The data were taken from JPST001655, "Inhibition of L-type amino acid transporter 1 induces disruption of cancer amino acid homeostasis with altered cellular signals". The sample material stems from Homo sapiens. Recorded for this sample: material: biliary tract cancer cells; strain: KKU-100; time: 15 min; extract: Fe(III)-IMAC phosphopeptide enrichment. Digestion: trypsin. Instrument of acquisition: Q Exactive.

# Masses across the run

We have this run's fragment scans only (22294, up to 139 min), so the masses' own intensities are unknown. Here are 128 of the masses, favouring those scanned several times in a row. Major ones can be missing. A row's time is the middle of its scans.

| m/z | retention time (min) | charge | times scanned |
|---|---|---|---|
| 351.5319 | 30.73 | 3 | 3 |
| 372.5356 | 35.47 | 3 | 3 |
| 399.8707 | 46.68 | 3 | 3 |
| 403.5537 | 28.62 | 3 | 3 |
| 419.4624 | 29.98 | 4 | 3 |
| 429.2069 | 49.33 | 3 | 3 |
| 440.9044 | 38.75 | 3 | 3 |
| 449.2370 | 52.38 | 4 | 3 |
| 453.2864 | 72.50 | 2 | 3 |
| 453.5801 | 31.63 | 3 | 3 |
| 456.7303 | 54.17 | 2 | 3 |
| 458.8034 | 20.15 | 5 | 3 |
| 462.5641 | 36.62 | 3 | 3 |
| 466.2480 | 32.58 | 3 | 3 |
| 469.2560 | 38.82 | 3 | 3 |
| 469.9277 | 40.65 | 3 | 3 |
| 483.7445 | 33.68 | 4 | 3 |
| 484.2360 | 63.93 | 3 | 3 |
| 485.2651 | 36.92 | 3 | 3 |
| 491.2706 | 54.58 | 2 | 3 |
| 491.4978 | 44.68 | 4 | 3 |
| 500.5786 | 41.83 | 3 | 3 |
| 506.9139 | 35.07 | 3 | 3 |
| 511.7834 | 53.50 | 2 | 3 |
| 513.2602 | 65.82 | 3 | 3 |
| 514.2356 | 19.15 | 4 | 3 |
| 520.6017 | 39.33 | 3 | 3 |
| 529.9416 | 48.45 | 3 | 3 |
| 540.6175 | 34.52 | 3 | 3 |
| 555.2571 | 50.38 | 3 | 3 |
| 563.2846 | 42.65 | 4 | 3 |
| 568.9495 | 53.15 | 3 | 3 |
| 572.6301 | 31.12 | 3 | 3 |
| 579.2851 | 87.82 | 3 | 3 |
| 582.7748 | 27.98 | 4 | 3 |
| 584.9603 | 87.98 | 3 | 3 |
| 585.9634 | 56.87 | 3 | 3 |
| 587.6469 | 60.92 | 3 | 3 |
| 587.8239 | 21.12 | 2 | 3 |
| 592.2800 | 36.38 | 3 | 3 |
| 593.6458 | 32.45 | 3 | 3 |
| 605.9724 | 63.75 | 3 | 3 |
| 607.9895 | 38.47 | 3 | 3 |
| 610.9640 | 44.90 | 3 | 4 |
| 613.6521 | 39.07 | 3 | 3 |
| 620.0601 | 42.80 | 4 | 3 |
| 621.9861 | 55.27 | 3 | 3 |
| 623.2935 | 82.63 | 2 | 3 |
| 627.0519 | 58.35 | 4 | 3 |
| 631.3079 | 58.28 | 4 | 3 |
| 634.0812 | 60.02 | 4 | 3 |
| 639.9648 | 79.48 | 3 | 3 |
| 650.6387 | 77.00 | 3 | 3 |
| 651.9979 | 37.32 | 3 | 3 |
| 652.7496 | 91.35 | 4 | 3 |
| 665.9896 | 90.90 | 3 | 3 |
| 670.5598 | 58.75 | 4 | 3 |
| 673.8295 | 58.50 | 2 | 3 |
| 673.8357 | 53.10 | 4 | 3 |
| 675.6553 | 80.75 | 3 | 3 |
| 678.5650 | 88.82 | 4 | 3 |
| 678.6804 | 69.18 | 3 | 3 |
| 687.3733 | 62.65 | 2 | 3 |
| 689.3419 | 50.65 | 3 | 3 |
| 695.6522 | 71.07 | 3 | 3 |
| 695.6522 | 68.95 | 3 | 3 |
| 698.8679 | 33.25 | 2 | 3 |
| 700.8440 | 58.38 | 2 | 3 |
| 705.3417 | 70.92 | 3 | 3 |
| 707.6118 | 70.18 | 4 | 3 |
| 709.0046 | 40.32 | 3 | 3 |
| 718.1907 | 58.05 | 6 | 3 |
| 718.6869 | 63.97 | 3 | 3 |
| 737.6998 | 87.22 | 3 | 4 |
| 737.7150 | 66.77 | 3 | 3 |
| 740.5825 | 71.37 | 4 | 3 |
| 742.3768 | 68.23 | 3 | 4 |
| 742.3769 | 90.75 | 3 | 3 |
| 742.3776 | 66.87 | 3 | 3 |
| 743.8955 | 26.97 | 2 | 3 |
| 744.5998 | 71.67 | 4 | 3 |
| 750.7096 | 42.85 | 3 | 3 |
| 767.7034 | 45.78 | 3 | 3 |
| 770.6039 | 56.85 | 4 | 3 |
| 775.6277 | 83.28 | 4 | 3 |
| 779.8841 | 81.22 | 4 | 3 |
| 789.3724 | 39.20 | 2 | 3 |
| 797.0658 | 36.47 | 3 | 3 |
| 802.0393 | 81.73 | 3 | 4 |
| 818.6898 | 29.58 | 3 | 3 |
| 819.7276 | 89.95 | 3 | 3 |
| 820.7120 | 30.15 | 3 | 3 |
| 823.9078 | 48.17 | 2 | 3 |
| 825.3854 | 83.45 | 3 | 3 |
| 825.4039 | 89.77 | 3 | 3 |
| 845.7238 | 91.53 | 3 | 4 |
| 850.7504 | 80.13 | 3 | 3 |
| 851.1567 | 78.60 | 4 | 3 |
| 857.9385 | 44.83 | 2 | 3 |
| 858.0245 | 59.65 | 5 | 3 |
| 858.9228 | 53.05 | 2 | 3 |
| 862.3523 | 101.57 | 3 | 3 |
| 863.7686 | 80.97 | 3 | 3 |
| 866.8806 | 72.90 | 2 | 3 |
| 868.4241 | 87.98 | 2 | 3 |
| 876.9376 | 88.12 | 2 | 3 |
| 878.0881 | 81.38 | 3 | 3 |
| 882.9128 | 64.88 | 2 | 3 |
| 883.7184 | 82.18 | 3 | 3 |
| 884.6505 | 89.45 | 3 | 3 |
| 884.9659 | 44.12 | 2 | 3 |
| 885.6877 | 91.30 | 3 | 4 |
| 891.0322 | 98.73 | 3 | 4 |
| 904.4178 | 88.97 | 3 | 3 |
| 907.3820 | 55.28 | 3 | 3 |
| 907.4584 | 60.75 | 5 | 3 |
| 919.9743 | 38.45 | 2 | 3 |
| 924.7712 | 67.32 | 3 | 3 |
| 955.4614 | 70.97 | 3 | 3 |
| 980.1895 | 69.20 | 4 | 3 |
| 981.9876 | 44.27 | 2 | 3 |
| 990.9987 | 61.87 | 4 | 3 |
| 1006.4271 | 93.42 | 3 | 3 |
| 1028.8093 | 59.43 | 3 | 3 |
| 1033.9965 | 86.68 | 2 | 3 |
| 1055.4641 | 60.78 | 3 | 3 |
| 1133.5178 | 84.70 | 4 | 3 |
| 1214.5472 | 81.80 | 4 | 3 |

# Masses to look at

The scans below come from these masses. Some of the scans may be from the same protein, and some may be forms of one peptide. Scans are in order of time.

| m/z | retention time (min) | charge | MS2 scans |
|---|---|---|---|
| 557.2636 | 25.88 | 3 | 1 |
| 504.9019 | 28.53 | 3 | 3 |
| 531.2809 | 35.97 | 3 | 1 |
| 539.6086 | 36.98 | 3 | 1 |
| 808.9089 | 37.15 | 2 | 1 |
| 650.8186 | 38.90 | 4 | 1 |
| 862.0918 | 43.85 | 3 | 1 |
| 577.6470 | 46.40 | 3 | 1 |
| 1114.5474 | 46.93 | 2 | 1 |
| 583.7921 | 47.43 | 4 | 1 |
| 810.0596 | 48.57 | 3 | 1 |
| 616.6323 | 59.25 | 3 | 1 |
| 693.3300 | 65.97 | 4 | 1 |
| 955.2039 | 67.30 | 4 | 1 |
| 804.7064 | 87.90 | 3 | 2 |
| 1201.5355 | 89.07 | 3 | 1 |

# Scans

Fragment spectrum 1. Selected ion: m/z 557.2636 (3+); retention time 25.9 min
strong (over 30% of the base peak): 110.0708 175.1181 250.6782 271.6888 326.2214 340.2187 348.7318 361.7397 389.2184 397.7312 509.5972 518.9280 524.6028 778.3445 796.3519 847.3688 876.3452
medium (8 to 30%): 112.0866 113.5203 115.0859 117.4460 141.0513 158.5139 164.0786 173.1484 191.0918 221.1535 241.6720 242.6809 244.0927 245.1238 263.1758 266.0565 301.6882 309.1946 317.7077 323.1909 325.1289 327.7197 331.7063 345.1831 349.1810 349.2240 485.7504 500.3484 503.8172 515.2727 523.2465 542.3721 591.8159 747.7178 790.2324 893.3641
Best candidate: [TMT6plex]-RRHN[Deamidated]S[Phospho]WSSSSR
Posterior probability: 40%
Not ruled out: none found
Interpreted peaks:
* 110.0708 = imm H
* 112.0866 = imm R-NH3
* 175.1181 = y1
* 245.1238 = y2-NH3
* 263.1758 = b2-NH3 2+
* 271.6888 = b2 2+
* 331.7063 = b3-NH3 2+
* 340.2187 = b3 2+
* 349.1810 = y3
* 389.2184 = b4-NH3 2+
* 397.7312 = b4 2+
* 523.2465 = y5
* 524.6028 = p-H3PO4 3+
* 542.3721 = b2
* 778.3445 = y7-H3PO4
* 893.3641 = y8-H3PO4

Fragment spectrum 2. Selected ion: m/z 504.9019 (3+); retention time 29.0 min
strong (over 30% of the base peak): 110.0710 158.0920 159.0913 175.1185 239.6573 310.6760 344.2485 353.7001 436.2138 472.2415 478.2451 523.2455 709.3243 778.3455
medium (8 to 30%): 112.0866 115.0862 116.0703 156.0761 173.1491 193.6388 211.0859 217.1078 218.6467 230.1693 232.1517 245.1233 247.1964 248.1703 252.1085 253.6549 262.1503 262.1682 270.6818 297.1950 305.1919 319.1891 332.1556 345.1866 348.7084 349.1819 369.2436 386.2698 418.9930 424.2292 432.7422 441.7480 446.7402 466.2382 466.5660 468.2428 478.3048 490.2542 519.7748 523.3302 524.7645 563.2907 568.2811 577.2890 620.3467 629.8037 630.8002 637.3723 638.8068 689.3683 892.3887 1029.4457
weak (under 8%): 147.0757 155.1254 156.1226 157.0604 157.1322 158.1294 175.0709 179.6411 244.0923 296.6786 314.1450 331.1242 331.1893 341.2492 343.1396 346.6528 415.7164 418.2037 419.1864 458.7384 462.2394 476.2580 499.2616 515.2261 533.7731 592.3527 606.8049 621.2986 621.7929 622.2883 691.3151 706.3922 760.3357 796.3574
Best candidate: [TMT6plex]-RHNS[Phospho]WSSSSR
Posterior probability: 99%
Not ruled out: none found
Interpreted peaks:
* 110.0710 = imm H
* 112.0866 = imm R-NH3
* 147.0757 = int(SS-CO)
* 157.0604 = int(SS-H2O)
* 158.0920 = y1-NH3
* 159.0913 = imm W
* 175.0709 = int(SS)
* 175.1185 = y1
* 193.6388 = b1 2+
* 230.1693 = cleaved tag
* 245.1233 = y2-NH3
* 252.1085 = int(HN)
* 253.6549 = b2-NH3 2+
* 262.1503 = y2
* 262.1682 = b2 2+
* 310.6760 = b3-NH3 2+
* 319.1891 = b3 2+
* 332.1556 = y3-NH3
* 346.6528 = y6-NH3 2+
* 349.1819 = y3
* 353.7001 = b4-H3PO4 2+
* 386.2698 = b1
* 418.2037 = y4-H2O
* 419.1864 = y4-NH3
* 436.2138 = y4
* 446.7402 = b5-H3PO4 2+
* 472.2415 = p-H3PO4 3+
* 490.2542 = b6-H3PO4 2+
* 515.2261 = y9-H3PO4 2+
* 523.2455 = y5
* 523.3302 = b2
* 533.7731 = b7-H3PO4 2+
* 577.2890 = b8-H3PO4 2+
* 620.3467 = b3-NH3
* 637.3723 = b3
* 691.3151 = y6-H2O
* 706.3922 = b4-H3PO4
* 709.3243 = y6
* 778.3455 = y7-H3PO4
* 892.3887 = y8-H3PO4
* 1029.4457 = y9-H3PO4

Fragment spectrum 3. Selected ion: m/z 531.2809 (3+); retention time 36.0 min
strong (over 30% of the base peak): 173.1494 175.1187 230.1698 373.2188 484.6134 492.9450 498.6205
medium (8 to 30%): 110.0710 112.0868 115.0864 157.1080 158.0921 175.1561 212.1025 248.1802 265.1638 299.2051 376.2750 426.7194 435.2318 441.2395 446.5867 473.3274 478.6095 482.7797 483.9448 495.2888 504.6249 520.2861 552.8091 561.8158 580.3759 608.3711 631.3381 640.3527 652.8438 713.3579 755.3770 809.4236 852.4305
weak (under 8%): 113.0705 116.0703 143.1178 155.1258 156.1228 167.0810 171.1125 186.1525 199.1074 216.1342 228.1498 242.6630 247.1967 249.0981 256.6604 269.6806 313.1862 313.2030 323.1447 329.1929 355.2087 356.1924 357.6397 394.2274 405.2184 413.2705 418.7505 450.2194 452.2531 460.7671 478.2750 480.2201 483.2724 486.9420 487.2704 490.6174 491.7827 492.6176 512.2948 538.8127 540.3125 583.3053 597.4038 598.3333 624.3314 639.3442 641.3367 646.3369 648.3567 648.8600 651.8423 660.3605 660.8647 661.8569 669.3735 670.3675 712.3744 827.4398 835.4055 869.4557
Best candidate: [TMT6plex]-S[Phospho]RGIPNERPTR
Posterior probability: 99%
Not ruled out: none found
Interpreted peaks:
* 112.0868 = imm R-NH3
* 157.1080 = y1-H2O
* 158.0921 = y1-NH3
* 175.1187 = y1
* 228.1498 = b2-H3PO4 2+
* 230.1698 = cleaved tag
* 256.6604 = b3-H3PO4 2+
* 265.1638 = y4 2+
* 313.2030 = b4-H3PO4 2+
* 355.2087 = y3-H2O
* 356.1924 = y3-NH3
* 373.2188 = y3
* 418.7505 = b6-H3PO4 2+
* 426.7194 = y7-NH3 2+
* 435.2318 = y7 2+
* 483.2724 = b7-H3PO4 2+
* 498.6205 = p-H3PO4 3+
* 512.2948 = y4-NH3
* 520.2861 = y9 2+
* 598.3333 = y10 2+
* 640.3527 = y5-H2O
* 641.3367 = y5-NH3
* 755.3770 = y6-NH3
* 852.4305 = y7-NH3
* 869.4557 = y7

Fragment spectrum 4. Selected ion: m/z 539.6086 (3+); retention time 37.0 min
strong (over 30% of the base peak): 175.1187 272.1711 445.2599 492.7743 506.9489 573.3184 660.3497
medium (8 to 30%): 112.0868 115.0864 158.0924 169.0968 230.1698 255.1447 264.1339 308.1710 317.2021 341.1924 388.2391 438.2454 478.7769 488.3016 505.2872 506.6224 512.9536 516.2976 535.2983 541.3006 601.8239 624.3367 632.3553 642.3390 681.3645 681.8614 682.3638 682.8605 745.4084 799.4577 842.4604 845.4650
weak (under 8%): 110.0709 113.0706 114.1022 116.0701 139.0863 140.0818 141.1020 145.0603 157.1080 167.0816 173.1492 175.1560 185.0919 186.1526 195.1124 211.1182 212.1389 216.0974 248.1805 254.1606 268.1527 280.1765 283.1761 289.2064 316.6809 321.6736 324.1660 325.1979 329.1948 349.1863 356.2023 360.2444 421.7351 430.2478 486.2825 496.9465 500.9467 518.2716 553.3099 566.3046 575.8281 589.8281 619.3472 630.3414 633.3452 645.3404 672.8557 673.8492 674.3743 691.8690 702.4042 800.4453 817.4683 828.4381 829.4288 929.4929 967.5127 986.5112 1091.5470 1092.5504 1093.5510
Best candidate: [TMT6plex]-SAGAGSPARPPS[Phospho]PR
Posterior probability: 99%
Not ruled out: none found
Interpreted peaks:
* 112.0868 = imm R-NH3
* 141.1020 = int(PA-CO)
* 145.0603 = int(GS)
* 157.1080 = y1-H2O
* 158.0924 = y1-NH3
* 167.0816 = int(SP-H2O)
* 169.0968 = int(PA)
* 175.1187 = y1
* 185.0919 = int(SP)
* 195.1124 = int(PP)
* 216.0974 = int(AGS)
* 230.1698 = cleaved tag
* 254.1606 = y2-H2O
* 255.1447 = y2-NH3
* 268.1527 = y5-H3PO4 2+
* 272.1711 = y2
* 289.2064 = a1
* 317.2021 = b1
* 325.1979 = int(PAR)
* 341.1924 = y3-H3PO4
* 360.2444 = a2
* 388.2391 = b2
* 430.2478 = y8-H3PO4 2+
* 438.2454 = y4-H3PO4
* 445.2599 = b3
* 488.3016 = a4
* 492.7743 = b9 2+
* 506.9489 = p-H3PO4 3+
* 516.2976 = b4
* 535.2983 = y5-H3PO4
* 541.3006 = b10 2+
* 566.3046 = y12-H3PO4 2+
* 573.3184 = b5
* 589.8281 = b11 2+
* 601.8239 = y13-H3PO4 2+
* 624.3367 = b12-H3PO4 2+
* 632.3553 = a6
* 642.3390 = b6-H2O
* 660.3497 = b6
* 800.4453 = a8
* 828.4381 = b8
* 967.5127 = b9-NH3

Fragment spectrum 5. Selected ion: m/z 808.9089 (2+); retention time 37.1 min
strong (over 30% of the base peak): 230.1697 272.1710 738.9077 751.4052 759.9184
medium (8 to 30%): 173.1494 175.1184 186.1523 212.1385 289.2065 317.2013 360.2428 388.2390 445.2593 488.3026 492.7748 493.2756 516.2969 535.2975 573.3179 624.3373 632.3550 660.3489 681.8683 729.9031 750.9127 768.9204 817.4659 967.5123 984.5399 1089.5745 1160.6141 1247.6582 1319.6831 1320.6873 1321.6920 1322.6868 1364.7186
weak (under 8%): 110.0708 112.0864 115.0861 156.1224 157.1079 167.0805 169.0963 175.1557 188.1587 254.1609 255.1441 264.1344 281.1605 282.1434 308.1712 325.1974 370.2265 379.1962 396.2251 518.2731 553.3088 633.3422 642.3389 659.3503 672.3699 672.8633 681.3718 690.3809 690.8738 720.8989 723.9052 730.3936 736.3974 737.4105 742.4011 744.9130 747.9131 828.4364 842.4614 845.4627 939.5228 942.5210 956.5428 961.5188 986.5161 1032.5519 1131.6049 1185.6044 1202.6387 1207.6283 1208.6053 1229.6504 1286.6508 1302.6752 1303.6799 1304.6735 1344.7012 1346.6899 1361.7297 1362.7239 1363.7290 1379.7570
Same neutral mass as scan 4, at another charge and at about the same time. Shared peaks include scan 4's b3, b4, b5, b6, b8, b9 2+, y1 and y2.
Best candidate: [TMT6plex]-SAGAGSPARPPS[Phospho]PR
Posterior probability: 99%
Not ruled out: none found
Interpreted peaks:
* 112.0864 = imm R-NH3
* 157.1079 = y1-H2O
* 175.1184 = y1
* 230.1697 = cleaved tag
* 254.1609 = y2-H2O
* 255.1441 = y2-NH3
* 272.1710 = y2
* 289.2065 = a1
* 317.2013 = b1
* 325.1974 = int(PAR)
* 360.2428 = a2
* 370.2265 = b2-H2O
* 388.2390 = b2
* 445.2593 = b3
* 488.3026 = a4
* 492.7748 = b9 2+
* 516.2969 = b4
* 535.2975 = y5-H3PO4
* 573.3179 = b5
* 624.3373 = b12-H3PO4 2+
* 632.3550 = a6
* 642.3389 = b6-H2O
* 660.3489 = b6
* 672.8633 = b13-H3PO4 2+
* 759.9184 = p-H3PO4 2+
* 828.4364 = b8
* 956.5428 = a9
* 967.5123 = b9-NH3
* 984.5399 = b9
* 1131.6049 = y12-H3PO4
* 1202.6387 = y13-H3PO4
* 1247.6582 = b12-H3PO4

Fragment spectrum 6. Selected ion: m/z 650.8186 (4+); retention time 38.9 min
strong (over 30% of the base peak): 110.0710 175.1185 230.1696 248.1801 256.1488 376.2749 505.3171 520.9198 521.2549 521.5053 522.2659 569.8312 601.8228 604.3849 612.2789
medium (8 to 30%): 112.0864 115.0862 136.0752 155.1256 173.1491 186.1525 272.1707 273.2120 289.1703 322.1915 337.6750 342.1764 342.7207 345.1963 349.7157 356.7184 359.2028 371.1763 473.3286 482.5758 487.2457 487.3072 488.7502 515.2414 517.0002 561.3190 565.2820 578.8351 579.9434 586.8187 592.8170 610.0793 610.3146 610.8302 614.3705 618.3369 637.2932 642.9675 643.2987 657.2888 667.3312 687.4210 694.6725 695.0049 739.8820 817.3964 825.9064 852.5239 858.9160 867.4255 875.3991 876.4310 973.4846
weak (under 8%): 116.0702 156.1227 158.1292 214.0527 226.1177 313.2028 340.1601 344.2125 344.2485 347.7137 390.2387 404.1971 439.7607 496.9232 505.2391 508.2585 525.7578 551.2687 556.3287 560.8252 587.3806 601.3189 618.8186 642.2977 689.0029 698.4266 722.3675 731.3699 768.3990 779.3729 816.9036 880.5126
Best candidate: [TMT6plex]-RSRS[Phospho]PTPQNQDGDTM[Oxidation]VEK[TMT6plex]
Posterior probability: 75%
Not ruled out: [TMT6plex]-RS[Phospho]RSPTPQNQDGDTM[Oxidation]VEK[TMT6plex] 15%; [TMT6plex]-RSRSPT[Phospho]PQNQDGDTM[Oxidation]VEK[TMT6plex] 5%
The fragments leave the site open.
Interpreted peaks, assuming the first:
* 112.0864 = imm R-NH3
* 230.1696 = cleaved tag
* 340.1601 = int(PQN)
* 349.7157 = b4-H3PO4 2+
* 376.2749 = y1
* 487.3072 = y2-H2O
* 488.7502 = b6-H2O 2+
* 505.3171 = y2
* 561.3190 = b8-H3PO4 2+
* 604.3849 = y3
* 610.3146 = b8 2+
* 618.3369 = b9-H3PO4 2+
* 667.3312 = b9 2+
* 687.4210 = y4-CH4SO
* 698.4266 = b4-H3PO4
* 739.8820 = b11-H3PO4 2+
* 768.3990 = b12-H3PO4 2+
* 779.3729 = b4-NH3
* 825.9064 = b13-H3PO4 2+
* 867.4255 = p 3+
* 876.4310 = b5-NH3

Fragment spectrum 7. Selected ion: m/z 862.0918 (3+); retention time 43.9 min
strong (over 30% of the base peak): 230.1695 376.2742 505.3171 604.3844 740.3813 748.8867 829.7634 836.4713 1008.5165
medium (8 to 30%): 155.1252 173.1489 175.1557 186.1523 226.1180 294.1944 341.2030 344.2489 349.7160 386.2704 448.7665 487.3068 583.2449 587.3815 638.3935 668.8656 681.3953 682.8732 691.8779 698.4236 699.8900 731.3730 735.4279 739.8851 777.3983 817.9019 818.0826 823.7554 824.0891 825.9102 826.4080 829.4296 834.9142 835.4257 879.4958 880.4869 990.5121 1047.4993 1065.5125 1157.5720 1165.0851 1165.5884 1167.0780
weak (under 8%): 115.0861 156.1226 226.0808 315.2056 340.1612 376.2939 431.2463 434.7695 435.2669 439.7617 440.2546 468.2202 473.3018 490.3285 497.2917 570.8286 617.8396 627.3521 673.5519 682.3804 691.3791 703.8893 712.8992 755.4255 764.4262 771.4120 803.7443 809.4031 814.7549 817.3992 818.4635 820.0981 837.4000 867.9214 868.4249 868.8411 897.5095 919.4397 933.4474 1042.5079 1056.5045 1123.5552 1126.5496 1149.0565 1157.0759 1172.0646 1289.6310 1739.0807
Best candidate: [TMT6plex]-RSRS[Phospho]PTPQNQDGDTMVEK[TMT6plex]
Posterior probability: 95%
Not ruled out: none found
Interpreted peaks:
* 230.1695 = cleaved tag
* 315.2056 = b3 2+
* 340.1612 = int(PQN)
* 349.7160 = b4-H3PO4 2+
* 376.2742 = y1
* 386.2704 = b1
* 448.7665 = b6-H3PO4 2+
* 468.2202 = int(PQNQ)
* 473.3018 = b2
* 487.3068 = y2-H2O
* 497.2917 = b7-H3PO4 2+
* 505.3171 = y2
* 583.2449 = int(PQNQD)
* 604.3844 = y3
* 682.3804 = b10-H3PO4 2+
* 698.4236 = b4-H3PO4
* 735.4279 = y4
* 739.8851 = b11-H3PO4 2+
* 740.3813 = b11-H3PO4 2+ isotope
* 818.4635 = y5-H2O
* 825.9102 = b13-H3PO4 2+
* 826.4080 = b13-H3PO4 2+ isotope
* 829.4296 = p-H3PO4 3+
* 836.4713 = y5
* 837.4000 = y13-H2O 2+
* 990.5121 = y7-H2O
* 1008.5165 = y7
* 1123.5552 = y8

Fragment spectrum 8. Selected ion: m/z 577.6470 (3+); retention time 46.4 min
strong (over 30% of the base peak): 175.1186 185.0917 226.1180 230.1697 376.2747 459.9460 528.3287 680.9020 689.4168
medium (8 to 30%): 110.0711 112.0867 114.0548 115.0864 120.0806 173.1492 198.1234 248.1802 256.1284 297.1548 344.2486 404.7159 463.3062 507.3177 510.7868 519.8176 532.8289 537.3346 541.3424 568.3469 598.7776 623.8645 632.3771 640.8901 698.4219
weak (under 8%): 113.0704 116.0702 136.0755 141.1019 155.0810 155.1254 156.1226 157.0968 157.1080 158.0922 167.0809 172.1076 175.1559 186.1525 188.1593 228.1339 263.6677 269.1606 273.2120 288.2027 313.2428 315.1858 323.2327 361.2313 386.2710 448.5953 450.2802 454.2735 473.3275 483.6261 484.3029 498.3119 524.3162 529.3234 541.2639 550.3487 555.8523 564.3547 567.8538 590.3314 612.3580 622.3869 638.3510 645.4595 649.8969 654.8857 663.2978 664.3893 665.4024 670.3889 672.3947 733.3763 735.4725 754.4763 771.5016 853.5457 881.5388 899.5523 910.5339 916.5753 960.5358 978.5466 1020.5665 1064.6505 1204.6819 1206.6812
Best candidate: [Acetyl]-AAAPQAPGRGS[Phospho]LRK[TMT6plex]
Posterior probability: 99%
Not ruled out: none found
Interpreted peaks:
* 112.0867 = imm R-NH3
* 114.0548 = b1
* 157.0968 = a2
* 167.0809 = b2-H2O
* 185.0917 = b2
* 226.1180 = int(APG)
* 228.1339 = a3
* 230.1697 = cleaved tag
* 256.1284 = b3
* 297.1548 = int(APQ)
* 323.2327 = y3 2+
* 376.2747 = y1
* 541.3424 = y8-H3PO4 2+
* 590.3314 = y8 2+
* 640.8901 = y10-H3PO4 2+
* 645.4595 = y3
* 689.4168 = y11-H3PO4 2+
* 771.5016 = y5-H3PO4

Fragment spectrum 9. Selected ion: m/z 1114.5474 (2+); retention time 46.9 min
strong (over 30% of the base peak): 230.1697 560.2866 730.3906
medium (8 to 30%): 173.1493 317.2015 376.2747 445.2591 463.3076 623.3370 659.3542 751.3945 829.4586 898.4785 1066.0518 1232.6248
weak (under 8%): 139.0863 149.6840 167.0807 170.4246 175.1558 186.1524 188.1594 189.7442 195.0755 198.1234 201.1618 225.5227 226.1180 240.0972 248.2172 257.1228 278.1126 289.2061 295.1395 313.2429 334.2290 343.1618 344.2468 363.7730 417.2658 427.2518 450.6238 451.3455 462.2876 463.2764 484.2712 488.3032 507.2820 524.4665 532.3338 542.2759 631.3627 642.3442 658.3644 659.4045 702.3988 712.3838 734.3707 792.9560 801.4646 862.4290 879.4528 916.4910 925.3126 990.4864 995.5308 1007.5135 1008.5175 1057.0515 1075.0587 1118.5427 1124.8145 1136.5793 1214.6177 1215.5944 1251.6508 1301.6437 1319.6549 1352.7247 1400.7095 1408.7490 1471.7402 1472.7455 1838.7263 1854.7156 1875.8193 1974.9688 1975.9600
Best candidate: [TMT6plex]-SQDVAVS[Phospho]PQQQQC[Carbamidomethyl]SK[TMT6plex]
Posterior probability: 99%
Not ruled out: none found
Interpreted peaks:
* 198.1234 = int(PQ-CO)
* 226.1180 = int(PQ)
* 230.1697 = cleaved tag
* 257.1228 = int(QQ)
* 289.2061 = a1
* 317.2015 = b1
* 343.1618 = int(QDV)
* 376.2747 = y1
* 417.2658 = a2
* 427.2518 = b2-H2O
* 445.2591 = b2
* 463.3076 = y2
* 542.2759 = b3-H2O
* 560.2866 = b3
* 623.3370 = y3
* 631.3627 = a4
* 659.3542 = b4
* 702.3988 = a5
* 712.3838 = b5-H2O
* 730.3906 = b5
* 734.3707 = y4-NH3
* 751.3945 = y4
* 801.4646 = a6
* 829.4586 = b6
* 862.4290 = y5-NH3
* 879.4528 = y5
* 898.4785 = b7-H3PO4
* 990.4864 = y6-NH3
* 995.5308 = b8-H3PO4
* 1007.5135 = y6
* 1118.5427 = y7-NH3
* 1214.6177 = y8-H2O
* 1215.5944 = y8-NH3
* 1232.6248 = y8
* 1251.6508 = b10-H3PO4
* 1301.6437 = y9-H3PO4
* 1400.7095 = y10-H3PO4
* 1471.7402 = y11-H3PO4
* 1472.7455 = y11-H3PO4 isotope

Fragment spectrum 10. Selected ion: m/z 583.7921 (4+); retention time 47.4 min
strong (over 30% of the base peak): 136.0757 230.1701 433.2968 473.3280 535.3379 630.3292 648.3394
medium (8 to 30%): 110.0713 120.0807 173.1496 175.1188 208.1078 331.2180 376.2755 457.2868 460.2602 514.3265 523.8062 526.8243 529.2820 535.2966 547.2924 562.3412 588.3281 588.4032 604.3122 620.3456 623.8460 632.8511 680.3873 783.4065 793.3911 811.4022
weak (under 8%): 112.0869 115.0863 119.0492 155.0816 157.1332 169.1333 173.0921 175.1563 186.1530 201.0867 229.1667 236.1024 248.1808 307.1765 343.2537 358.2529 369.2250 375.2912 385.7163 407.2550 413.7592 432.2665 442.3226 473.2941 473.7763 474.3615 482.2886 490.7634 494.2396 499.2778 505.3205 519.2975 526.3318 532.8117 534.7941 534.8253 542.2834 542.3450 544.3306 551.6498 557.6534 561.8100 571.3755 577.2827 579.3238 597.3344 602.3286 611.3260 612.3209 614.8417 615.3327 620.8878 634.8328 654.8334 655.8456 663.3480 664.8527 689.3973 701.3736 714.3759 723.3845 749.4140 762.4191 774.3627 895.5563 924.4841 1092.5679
Best candidate: [TMT6plex]-TESTYLAEM[Oxidation]HRQS[Phospho]PK[TMT6plex]
Posterior probability: 99%
Not ruled out: none found
Interpreted peaks:
* 110.0713 = imm H
* 112.0869 = imm R-NH3
* 136.0757 = imm Y
* 173.0921 = int(AE-CO)
* 201.0867 = int(AE)
* 230.1701 = cleaved tag
* 331.2180 = b1
* 376.2755 = y1
* 413.7592 = y5-H3PO4 2+
* 432.2665 = a2
* 460.2602 = b2
* 473.3280 = y2
* 482.2886 = y6-H3PO4 2+
* 519.2975 = a3
* 529.2820 = b3-H2O
* 542.3450 = y3-H3PO4
* 547.2924 = b3
* 620.3456 = a4
* 630.3292 = b4-H2O
* 648.3394 = b4
* 655.8456 = y9-H3PO4 2+
* 783.4065 = a5
* 793.3911 = b5-H2O
* 811.4022 = b5
* 924.4841 = b6

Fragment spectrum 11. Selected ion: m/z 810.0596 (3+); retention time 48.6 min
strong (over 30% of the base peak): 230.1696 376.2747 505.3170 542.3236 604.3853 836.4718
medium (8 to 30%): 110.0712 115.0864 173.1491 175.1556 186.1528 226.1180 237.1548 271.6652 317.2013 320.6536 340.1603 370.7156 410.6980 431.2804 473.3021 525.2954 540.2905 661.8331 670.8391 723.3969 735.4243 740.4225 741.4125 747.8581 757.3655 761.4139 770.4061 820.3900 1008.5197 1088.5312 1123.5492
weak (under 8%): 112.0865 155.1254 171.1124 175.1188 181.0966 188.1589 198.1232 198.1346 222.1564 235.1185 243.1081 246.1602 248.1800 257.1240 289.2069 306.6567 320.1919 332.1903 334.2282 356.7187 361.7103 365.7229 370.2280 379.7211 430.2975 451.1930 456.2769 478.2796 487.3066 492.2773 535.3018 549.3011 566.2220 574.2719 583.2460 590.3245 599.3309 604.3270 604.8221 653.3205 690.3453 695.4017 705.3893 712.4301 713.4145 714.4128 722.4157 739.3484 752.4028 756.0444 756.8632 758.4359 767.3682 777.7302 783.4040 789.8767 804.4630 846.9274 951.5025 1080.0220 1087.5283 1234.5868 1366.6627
Against scan 7, this peptide measures about 156.10 Da lighter. The peaks in common include that scan's y1, y2, y3, y4, y5, y7 and y8. Moved by the same mass, divided by the ion's charge: scan 7's b2 to 317.2013 (b1 here), b3 2+ to 237.1548 (b2 2+ here).
Best candidate: [TMT6plex]-SRS[Phospho]PTPQNQDGDTMVEK[TMT6plex]
Posterior probability: 99%
Not ruled out: none found
Interpreted peaks:
* 112.0865 = imm R-NH3
* 198.1232 = int(PQ-CO)
* 226.1180 = int(PQ)
* 230.1696 = cleaved tag
* 237.1548 = b2 2+
* 243.1081 = int(QN)
* 271.6652 = b3-H3PO4 2+
* 289.2069 = a1
* 317.2013 = b1
* 320.1919 = b4-H3PO4 2+
* 320.6536 = b3 2+
* 340.1603 = int(PQN)
* 370.7156 = b5-H3PO4 2+
* 376.2747 = y1
* 410.6980 = b5-H2O 2+
* 456.2769 = b2-NH3
* 473.3021 = b2
* 487.3066 = y2-H2O
* 505.3170 = y2
* 540.2905 = b8-H3PO4 2+
* 542.3236 = b3-H3PO4
* 583.2460 = int(PQNQD)
* 604.3270 = b9-H3PO4 2+
* 604.3853 = y3
* 661.8331 = b10-H3PO4 2+
* 690.3453 = b11-H3PO4 2+
* 735.4243 = y4
* 740.4225 = b5-H3PO4
* 747.8581 = b12-H3PO4 2+
* 820.3900 = b5-H2O
* 836.4718 = y5
* 951.5025 = y6
* 1008.5197 = y7
* 1123.5492 = y8
* 1234.5868 = y9-NH3

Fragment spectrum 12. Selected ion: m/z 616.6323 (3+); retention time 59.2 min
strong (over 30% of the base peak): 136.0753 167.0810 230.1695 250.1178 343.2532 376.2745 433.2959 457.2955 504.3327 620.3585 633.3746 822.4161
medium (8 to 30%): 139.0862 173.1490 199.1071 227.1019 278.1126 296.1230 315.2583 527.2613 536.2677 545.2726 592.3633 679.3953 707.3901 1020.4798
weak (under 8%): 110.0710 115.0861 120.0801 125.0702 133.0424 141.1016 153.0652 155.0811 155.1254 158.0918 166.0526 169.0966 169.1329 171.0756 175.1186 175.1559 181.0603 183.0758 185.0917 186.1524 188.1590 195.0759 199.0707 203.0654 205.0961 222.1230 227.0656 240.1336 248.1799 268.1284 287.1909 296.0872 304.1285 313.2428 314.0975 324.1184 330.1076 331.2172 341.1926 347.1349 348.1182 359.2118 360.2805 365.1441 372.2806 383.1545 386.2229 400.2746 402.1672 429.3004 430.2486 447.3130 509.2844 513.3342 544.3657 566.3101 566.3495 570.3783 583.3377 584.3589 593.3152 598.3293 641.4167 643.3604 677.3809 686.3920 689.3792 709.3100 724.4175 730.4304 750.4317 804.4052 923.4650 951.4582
Best candidate: [TMT6plex]-LNYSDES[Phospho]PEAGK[TMT6plex]
Posterior probability: 99%
Not ruled out: none found
Interpreted peaks:
* 136.0753 = imm Y
* 199.1071 = int(PE-CO)
* 203.0654 = int(SD)
* 227.1019 = int(PE)
* 230.1695 = cleaved tag
* 250.1178 = int(NY-CO)
* 278.1126 = int(NY)
* 315.2583 = a1
* 343.2532 = b1
* 347.1349 = int(NYS-H2O)
* 365.1441 = int(NYS)
* 376.2745 = y1
* 429.3004 = a2
* 433.2959 = y2
* 457.2955 = b2
* 504.3327 = y3
* 592.3633 = a3
* 620.3585 = b3
* 633.3746 = y4
* 679.3953 = a4
* 689.3792 = b4-H2O
* 707.3901 = b4
* 730.4304 = y5
* 804.4052 = b5-H2O
* 822.4161 = b5
* 923.4650 = a6
* 951.4582 = b6
* 1020.4798 = b7-H3PO4

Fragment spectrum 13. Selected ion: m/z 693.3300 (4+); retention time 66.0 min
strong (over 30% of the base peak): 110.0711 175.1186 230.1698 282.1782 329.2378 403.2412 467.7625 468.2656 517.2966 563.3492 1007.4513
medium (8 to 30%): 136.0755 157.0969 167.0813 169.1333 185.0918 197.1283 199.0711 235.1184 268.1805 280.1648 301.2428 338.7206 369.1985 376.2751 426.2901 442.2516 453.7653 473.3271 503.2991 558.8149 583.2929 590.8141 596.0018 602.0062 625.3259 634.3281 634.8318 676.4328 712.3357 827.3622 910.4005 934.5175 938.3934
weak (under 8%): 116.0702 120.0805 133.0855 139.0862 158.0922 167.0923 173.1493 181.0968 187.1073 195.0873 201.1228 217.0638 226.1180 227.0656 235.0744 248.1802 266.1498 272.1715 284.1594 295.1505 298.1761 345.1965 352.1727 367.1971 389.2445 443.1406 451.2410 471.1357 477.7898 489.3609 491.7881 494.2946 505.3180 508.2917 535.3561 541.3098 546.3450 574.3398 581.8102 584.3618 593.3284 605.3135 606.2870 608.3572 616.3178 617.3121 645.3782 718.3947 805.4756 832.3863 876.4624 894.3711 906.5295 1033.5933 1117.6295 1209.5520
Best candidate: [TMT6plex]-VPHLEEVM[Oxidation]SPVTTPT[Phospho]DEDVGHR
Posterior probability: 90%
Not ruled out: none found
Interpreted peaks:
* 110.0711 = imm H
* 157.0969 = int(VG)
* 158.0922 = y1-NH3
* 167.0813 = int(SP-H2O)
* 167.0923 = int(GH-CO)
* 169.1333 = int(PV-CO)
* 175.1186 = y1
* 185.0918 = int(SP)
* 195.0873 = int(GH)
* 197.1283 = int(PV)
* 201.1228 = int(VT)
* 217.0638 = int(M[Oxidation]S-H2O)
* 230.1698 = cleaved tag
* 235.0744 = int(M[Oxidation]S)
* 235.1184 = int(PH)
* 266.1498 = int(SPV-H2O)
* 280.1648 = int(PVT-H2O)
* 282.1782 = b3 2+
* 284.1594 = int(SPV)
* 295.1505 = y2-NH3
* 298.1761 = int(PVT)
* 301.2428 = a1
* 329.2378 = b1
* 338.7206 = b4 2+
* 352.1727 = y3-NH3
* 369.1985 = y3
* 403.2412 = b5 2+
* 426.2901 = b2
* 451.2410 = y4-NH3
* 467.7625 = b6 2+
* 468.2656 = y4
* 508.2917 = b7-H2O 2+
* 517.2966 = b7 2+
* 535.3561 = a3
* 563.3492 = b3
* 581.8102 = b8-H2O 2+
* 583.2929 = y5
* 590.8141 = b8 2+
* 606.2870 = int(PHLEE)
* 625.3259 = b9-H2O 2+
* 634.3281 = b9 2+
* 634.8318 = b9 2+ isotope
* 676.4328 = b4
* 712.3357 = y6
* 805.4756 = b5
* 827.3622 = y7
* 910.4005 = y8-H3PO4
* 934.5175 = b6
* 1007.4513 = y9-H3PO4
* 1033.5933 = b7
* 1209.5520 = y11-H3PO4

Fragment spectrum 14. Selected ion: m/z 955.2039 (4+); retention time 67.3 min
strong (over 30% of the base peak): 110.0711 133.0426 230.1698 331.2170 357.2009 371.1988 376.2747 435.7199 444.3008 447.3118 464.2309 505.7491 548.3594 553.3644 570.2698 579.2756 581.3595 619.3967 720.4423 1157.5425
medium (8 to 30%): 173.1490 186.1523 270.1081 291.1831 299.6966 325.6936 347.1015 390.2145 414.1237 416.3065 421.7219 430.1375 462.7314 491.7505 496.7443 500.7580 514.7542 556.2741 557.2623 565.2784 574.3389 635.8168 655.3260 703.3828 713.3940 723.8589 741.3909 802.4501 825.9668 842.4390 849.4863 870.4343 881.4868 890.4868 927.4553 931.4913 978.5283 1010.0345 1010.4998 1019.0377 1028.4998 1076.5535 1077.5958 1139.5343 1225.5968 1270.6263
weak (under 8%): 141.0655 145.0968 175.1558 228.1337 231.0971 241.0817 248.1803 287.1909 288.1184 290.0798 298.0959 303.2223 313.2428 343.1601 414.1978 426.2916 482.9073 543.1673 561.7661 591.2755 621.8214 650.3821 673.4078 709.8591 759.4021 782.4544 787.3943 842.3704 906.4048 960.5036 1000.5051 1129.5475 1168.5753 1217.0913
Best candidate: [TMT6plex]-TLHC[Carbamidomethyl]EGTEINS[Phospho]DDEQESK[TMT6plex]EVEETATAK[TMT6plex]
Posterior probability: 99%
Not ruled out: none found
Interpreted peaks:
* 110.0711 = imm H
* 133.0426 = imm C(cam)
* 228.1337 = int(IN)
* 230.1698 = cleaved tag
* 231.0971 = int(TE)
* 270.1081 = int(EGT-H2O)
* 288.1184 = int(EGT)
* 290.0798 = int(C[Carbamidomethyl]E)
* 291.1831 = b3 2+
* 298.0959 = int(HC[Carbamidomethyl])
* 303.2223 = a1
* 331.2170 = b1
* 347.1015 = int(C[Carbamidomethyl]EG)
* 371.1988 = b4 2+
* 376.2747 = y1
* 416.3065 = a2
* 426.2916 = b2-H2O
* 435.7199 = b5 2+
* 444.3008 = b2
* 447.3118 = y2
* 464.2309 = b6 2+
* 505.7491 = b7-H2O 2+
* 514.7542 = b7 2+
* 548.3594 = y3
* 553.3644 = a3
* 570.2698 = b8-H2O 2+
* 574.3389 = int(ESK[TMT6plex])
* 579.2756 = b8 2+
* 581.3595 = b3
* 619.3967 = y4
* 635.8168 = b9 2+
* 673.4078 = int(SK[TMT6plex]EV)
* 703.3828 = int(ESK[TMT6plex]E)
* 713.3940 = a4
* 720.4423 = y5
* 741.3909 = b4
* 782.4544 = y10 2+
* 825.9668 = y11 2+
* 842.3704 = b13-H3PO4 2+
* 842.4390 = a5
* 849.4863 = y6
* 870.4343 = b5
* 881.4868 = y12-H2O 2+
* 890.4868 = y12 2+
* 927.4553 = b6
* 978.5283 = y7
* 1000.5051 = a7
* 1010.0345 = y14-H2O 2+
* 1010.4998 = b7-H2O
* 1019.0377 = y14 2+
* 1028.4998 = b7
* 1076.5535 = y15 2+
* 1077.5958 = y8
* 1129.5475 = a8
* 1139.5343 = b8-H2O
* 1157.5425 = b8
* 1168.5753 = y17-H3PO4 2+
* 1225.5968 = y18-H3PO4 2+
* 1270.6263 = b9

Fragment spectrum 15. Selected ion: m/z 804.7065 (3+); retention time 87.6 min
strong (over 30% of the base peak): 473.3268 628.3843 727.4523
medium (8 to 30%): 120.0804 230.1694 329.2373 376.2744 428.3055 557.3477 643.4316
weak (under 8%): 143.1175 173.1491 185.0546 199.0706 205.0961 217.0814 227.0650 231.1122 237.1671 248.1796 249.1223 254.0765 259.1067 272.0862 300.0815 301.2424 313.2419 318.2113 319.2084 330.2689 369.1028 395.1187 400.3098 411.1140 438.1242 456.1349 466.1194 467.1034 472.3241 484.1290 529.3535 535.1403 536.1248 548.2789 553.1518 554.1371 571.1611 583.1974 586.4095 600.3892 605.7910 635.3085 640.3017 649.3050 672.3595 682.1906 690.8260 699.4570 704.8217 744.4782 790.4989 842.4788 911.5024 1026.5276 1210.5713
Best candidate: [TMT6plex]-TESTY[Phospho]LAEM[Oxidation]HRQS[Phospho]PK[TMT6plex]
Posterior probability: 35%
Not ruled out: [TMT6plex]-T[Phospho]ESTYLAEM[Oxidation]HRQS[Phospho]PK[TMT6plex] 5%
The fragments leave the site open.
Interpreted peaks, assuming the first:
* 230.1694 = cleaved tag
* 237.1671 = y2 2+
* 376.2744 = y1
* 473.3268 = y2
* 704.8217 = y9 2+

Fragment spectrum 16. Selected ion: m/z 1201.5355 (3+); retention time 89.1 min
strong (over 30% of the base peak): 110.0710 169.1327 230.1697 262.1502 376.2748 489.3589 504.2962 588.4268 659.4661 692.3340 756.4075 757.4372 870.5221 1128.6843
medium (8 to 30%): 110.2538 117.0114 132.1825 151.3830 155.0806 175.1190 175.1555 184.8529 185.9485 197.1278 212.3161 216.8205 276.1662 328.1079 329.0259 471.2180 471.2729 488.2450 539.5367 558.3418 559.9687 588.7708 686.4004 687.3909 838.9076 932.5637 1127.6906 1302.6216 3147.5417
Best candidate: [TMT6plex]-SQLQALHIGLDS[Phospho]SSIGS[Phospho]GPGDAEADDGFPESR
Posterior probability: 20%
Not ruled out: [TMT6plex]-SQLQALHIGLDS[Phospho]S[Phospho]SIGSGPGDAEADDGFPESR 15%; [TMT6plex]-SQLQALHIGLDS[Phospho]SS[Phospho]IGSGPGDAEADDGFPESR 15%; [TMT6plex]-SQLQALHIGLDSS[Phospho]SIGS[Phospho]GPGDAEADDGFPESR 15%
The fragments leave the site open.
Interpreted peaks, assuming the first:
* 110.0710 = imm H
* 175.1190 = y1
* 230.1697 = cleaved tag
* 262.1502 = y2
* 471.2180 = y4-NH3
* 488.2450 = y4
* 504.2962 = b7 2+
* 558.3418 = b3
* 686.4004 = b4
* 692.3340 = y6
* 757.4372 = b5
* 870.5221 = b6

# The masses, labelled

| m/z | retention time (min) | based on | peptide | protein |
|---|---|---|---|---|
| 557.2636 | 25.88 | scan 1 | [TMT6plex]-RRHN[Deamidated]S[Phospho]WSSSSR (only a guess) | EDC3, if the peptide is right |
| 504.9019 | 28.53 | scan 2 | [TMT6plex]-RHNS[Phospho]WSSSSR | EDC3 |
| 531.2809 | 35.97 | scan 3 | [TMT6plex]-S[Phospho]RGIPNERPTR | EDC3 |
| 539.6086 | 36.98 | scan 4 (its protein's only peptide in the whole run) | [TMT6plex]-SAGAGSPARPPS[Phospho]PR | LSM11 (rests on one peptide) |
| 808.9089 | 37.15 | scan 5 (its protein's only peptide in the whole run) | [TMT6plex]-SAGAGSPARPPS[Phospho]PR | LSM11 (rests on one peptide) |
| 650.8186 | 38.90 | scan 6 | [TMT6plex]-RSRS[Phospho]PTPQNQDGDTM[Oxidation]VEK[TMT6plex] (site uncertain) | GRAMD1B |
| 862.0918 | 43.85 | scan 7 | [TMT6plex]-RSRS[Phospho]PTPQNQDGDTMVEK[TMT6plex] | GRAMD1B |
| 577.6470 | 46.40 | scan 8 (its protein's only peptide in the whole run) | [Acetyl]-AAAPQAPGRGS[Phospho]LRK[TMT6plex] | RPP38 (rests on one peptide) |
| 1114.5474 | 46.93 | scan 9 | [TMT6plex]-SQDVAVS[Phospho]PQQQQC[Carbamidomethyl]SK[TMT6plex] | EDC3 |
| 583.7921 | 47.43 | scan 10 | [TMT6plex]-TESTYLAEM[Oxidation]HRQS[Phospho]PK[TMT6plex] | GRAMD1B |
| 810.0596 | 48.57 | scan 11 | [TMT6plex]-SRS[Phospho]PTPQNQDGDTMVEK[TMT6plex] | GRAMD1B |
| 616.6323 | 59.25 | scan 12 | [TMT6plex]-LNYSDES[Phospho]PEAGK[TMT6plex] | SENP6 |
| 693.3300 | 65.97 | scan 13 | [TMT6plex]-VPHLEEVM[Oxidation]SPVTTPT[Phospho]DEDVGHR | GRAMD1B |
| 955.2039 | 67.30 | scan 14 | [TMT6plex]-TLHC[Carbamidomethyl]EGTEINS[Phospho]DDEQESK[TMT6plex]EVEETATAK[TMT6plex] | NCAPG |
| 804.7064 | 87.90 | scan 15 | [TMT6plex]-TESTY[Phospho]LAEM[Oxidation]HRQS[Phospho]PK[TMT6plex] (only a guess) | GRAMD1B, if the peptide is right |
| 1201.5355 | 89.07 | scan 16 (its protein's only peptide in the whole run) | [TMT6plex]-SQLQALHIGLDS[Phospho]SSIGS[Phospho]GPGDAEADDGFPESR (only a guess) | ROCK2, if the peptide is right (rests on one peptide) |

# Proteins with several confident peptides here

- Scans 2, 3 and 9: 3 peptides of Enhancer of mRNA-decapping protein 3 (EDC3, Q96F86). These scans cover residues 125-139, 158-167 and 233-243 of its 508 residues. Scan 1 may belong here too.
- Scans 6, 7, 10, 11 and 13: 4 peptides of Protein Aster-B (GRAMD1B, Q3KR37). These scans cover residues 27-44, 538-552 and 573-594 of its 738 residues. Scan 15 may belong here too.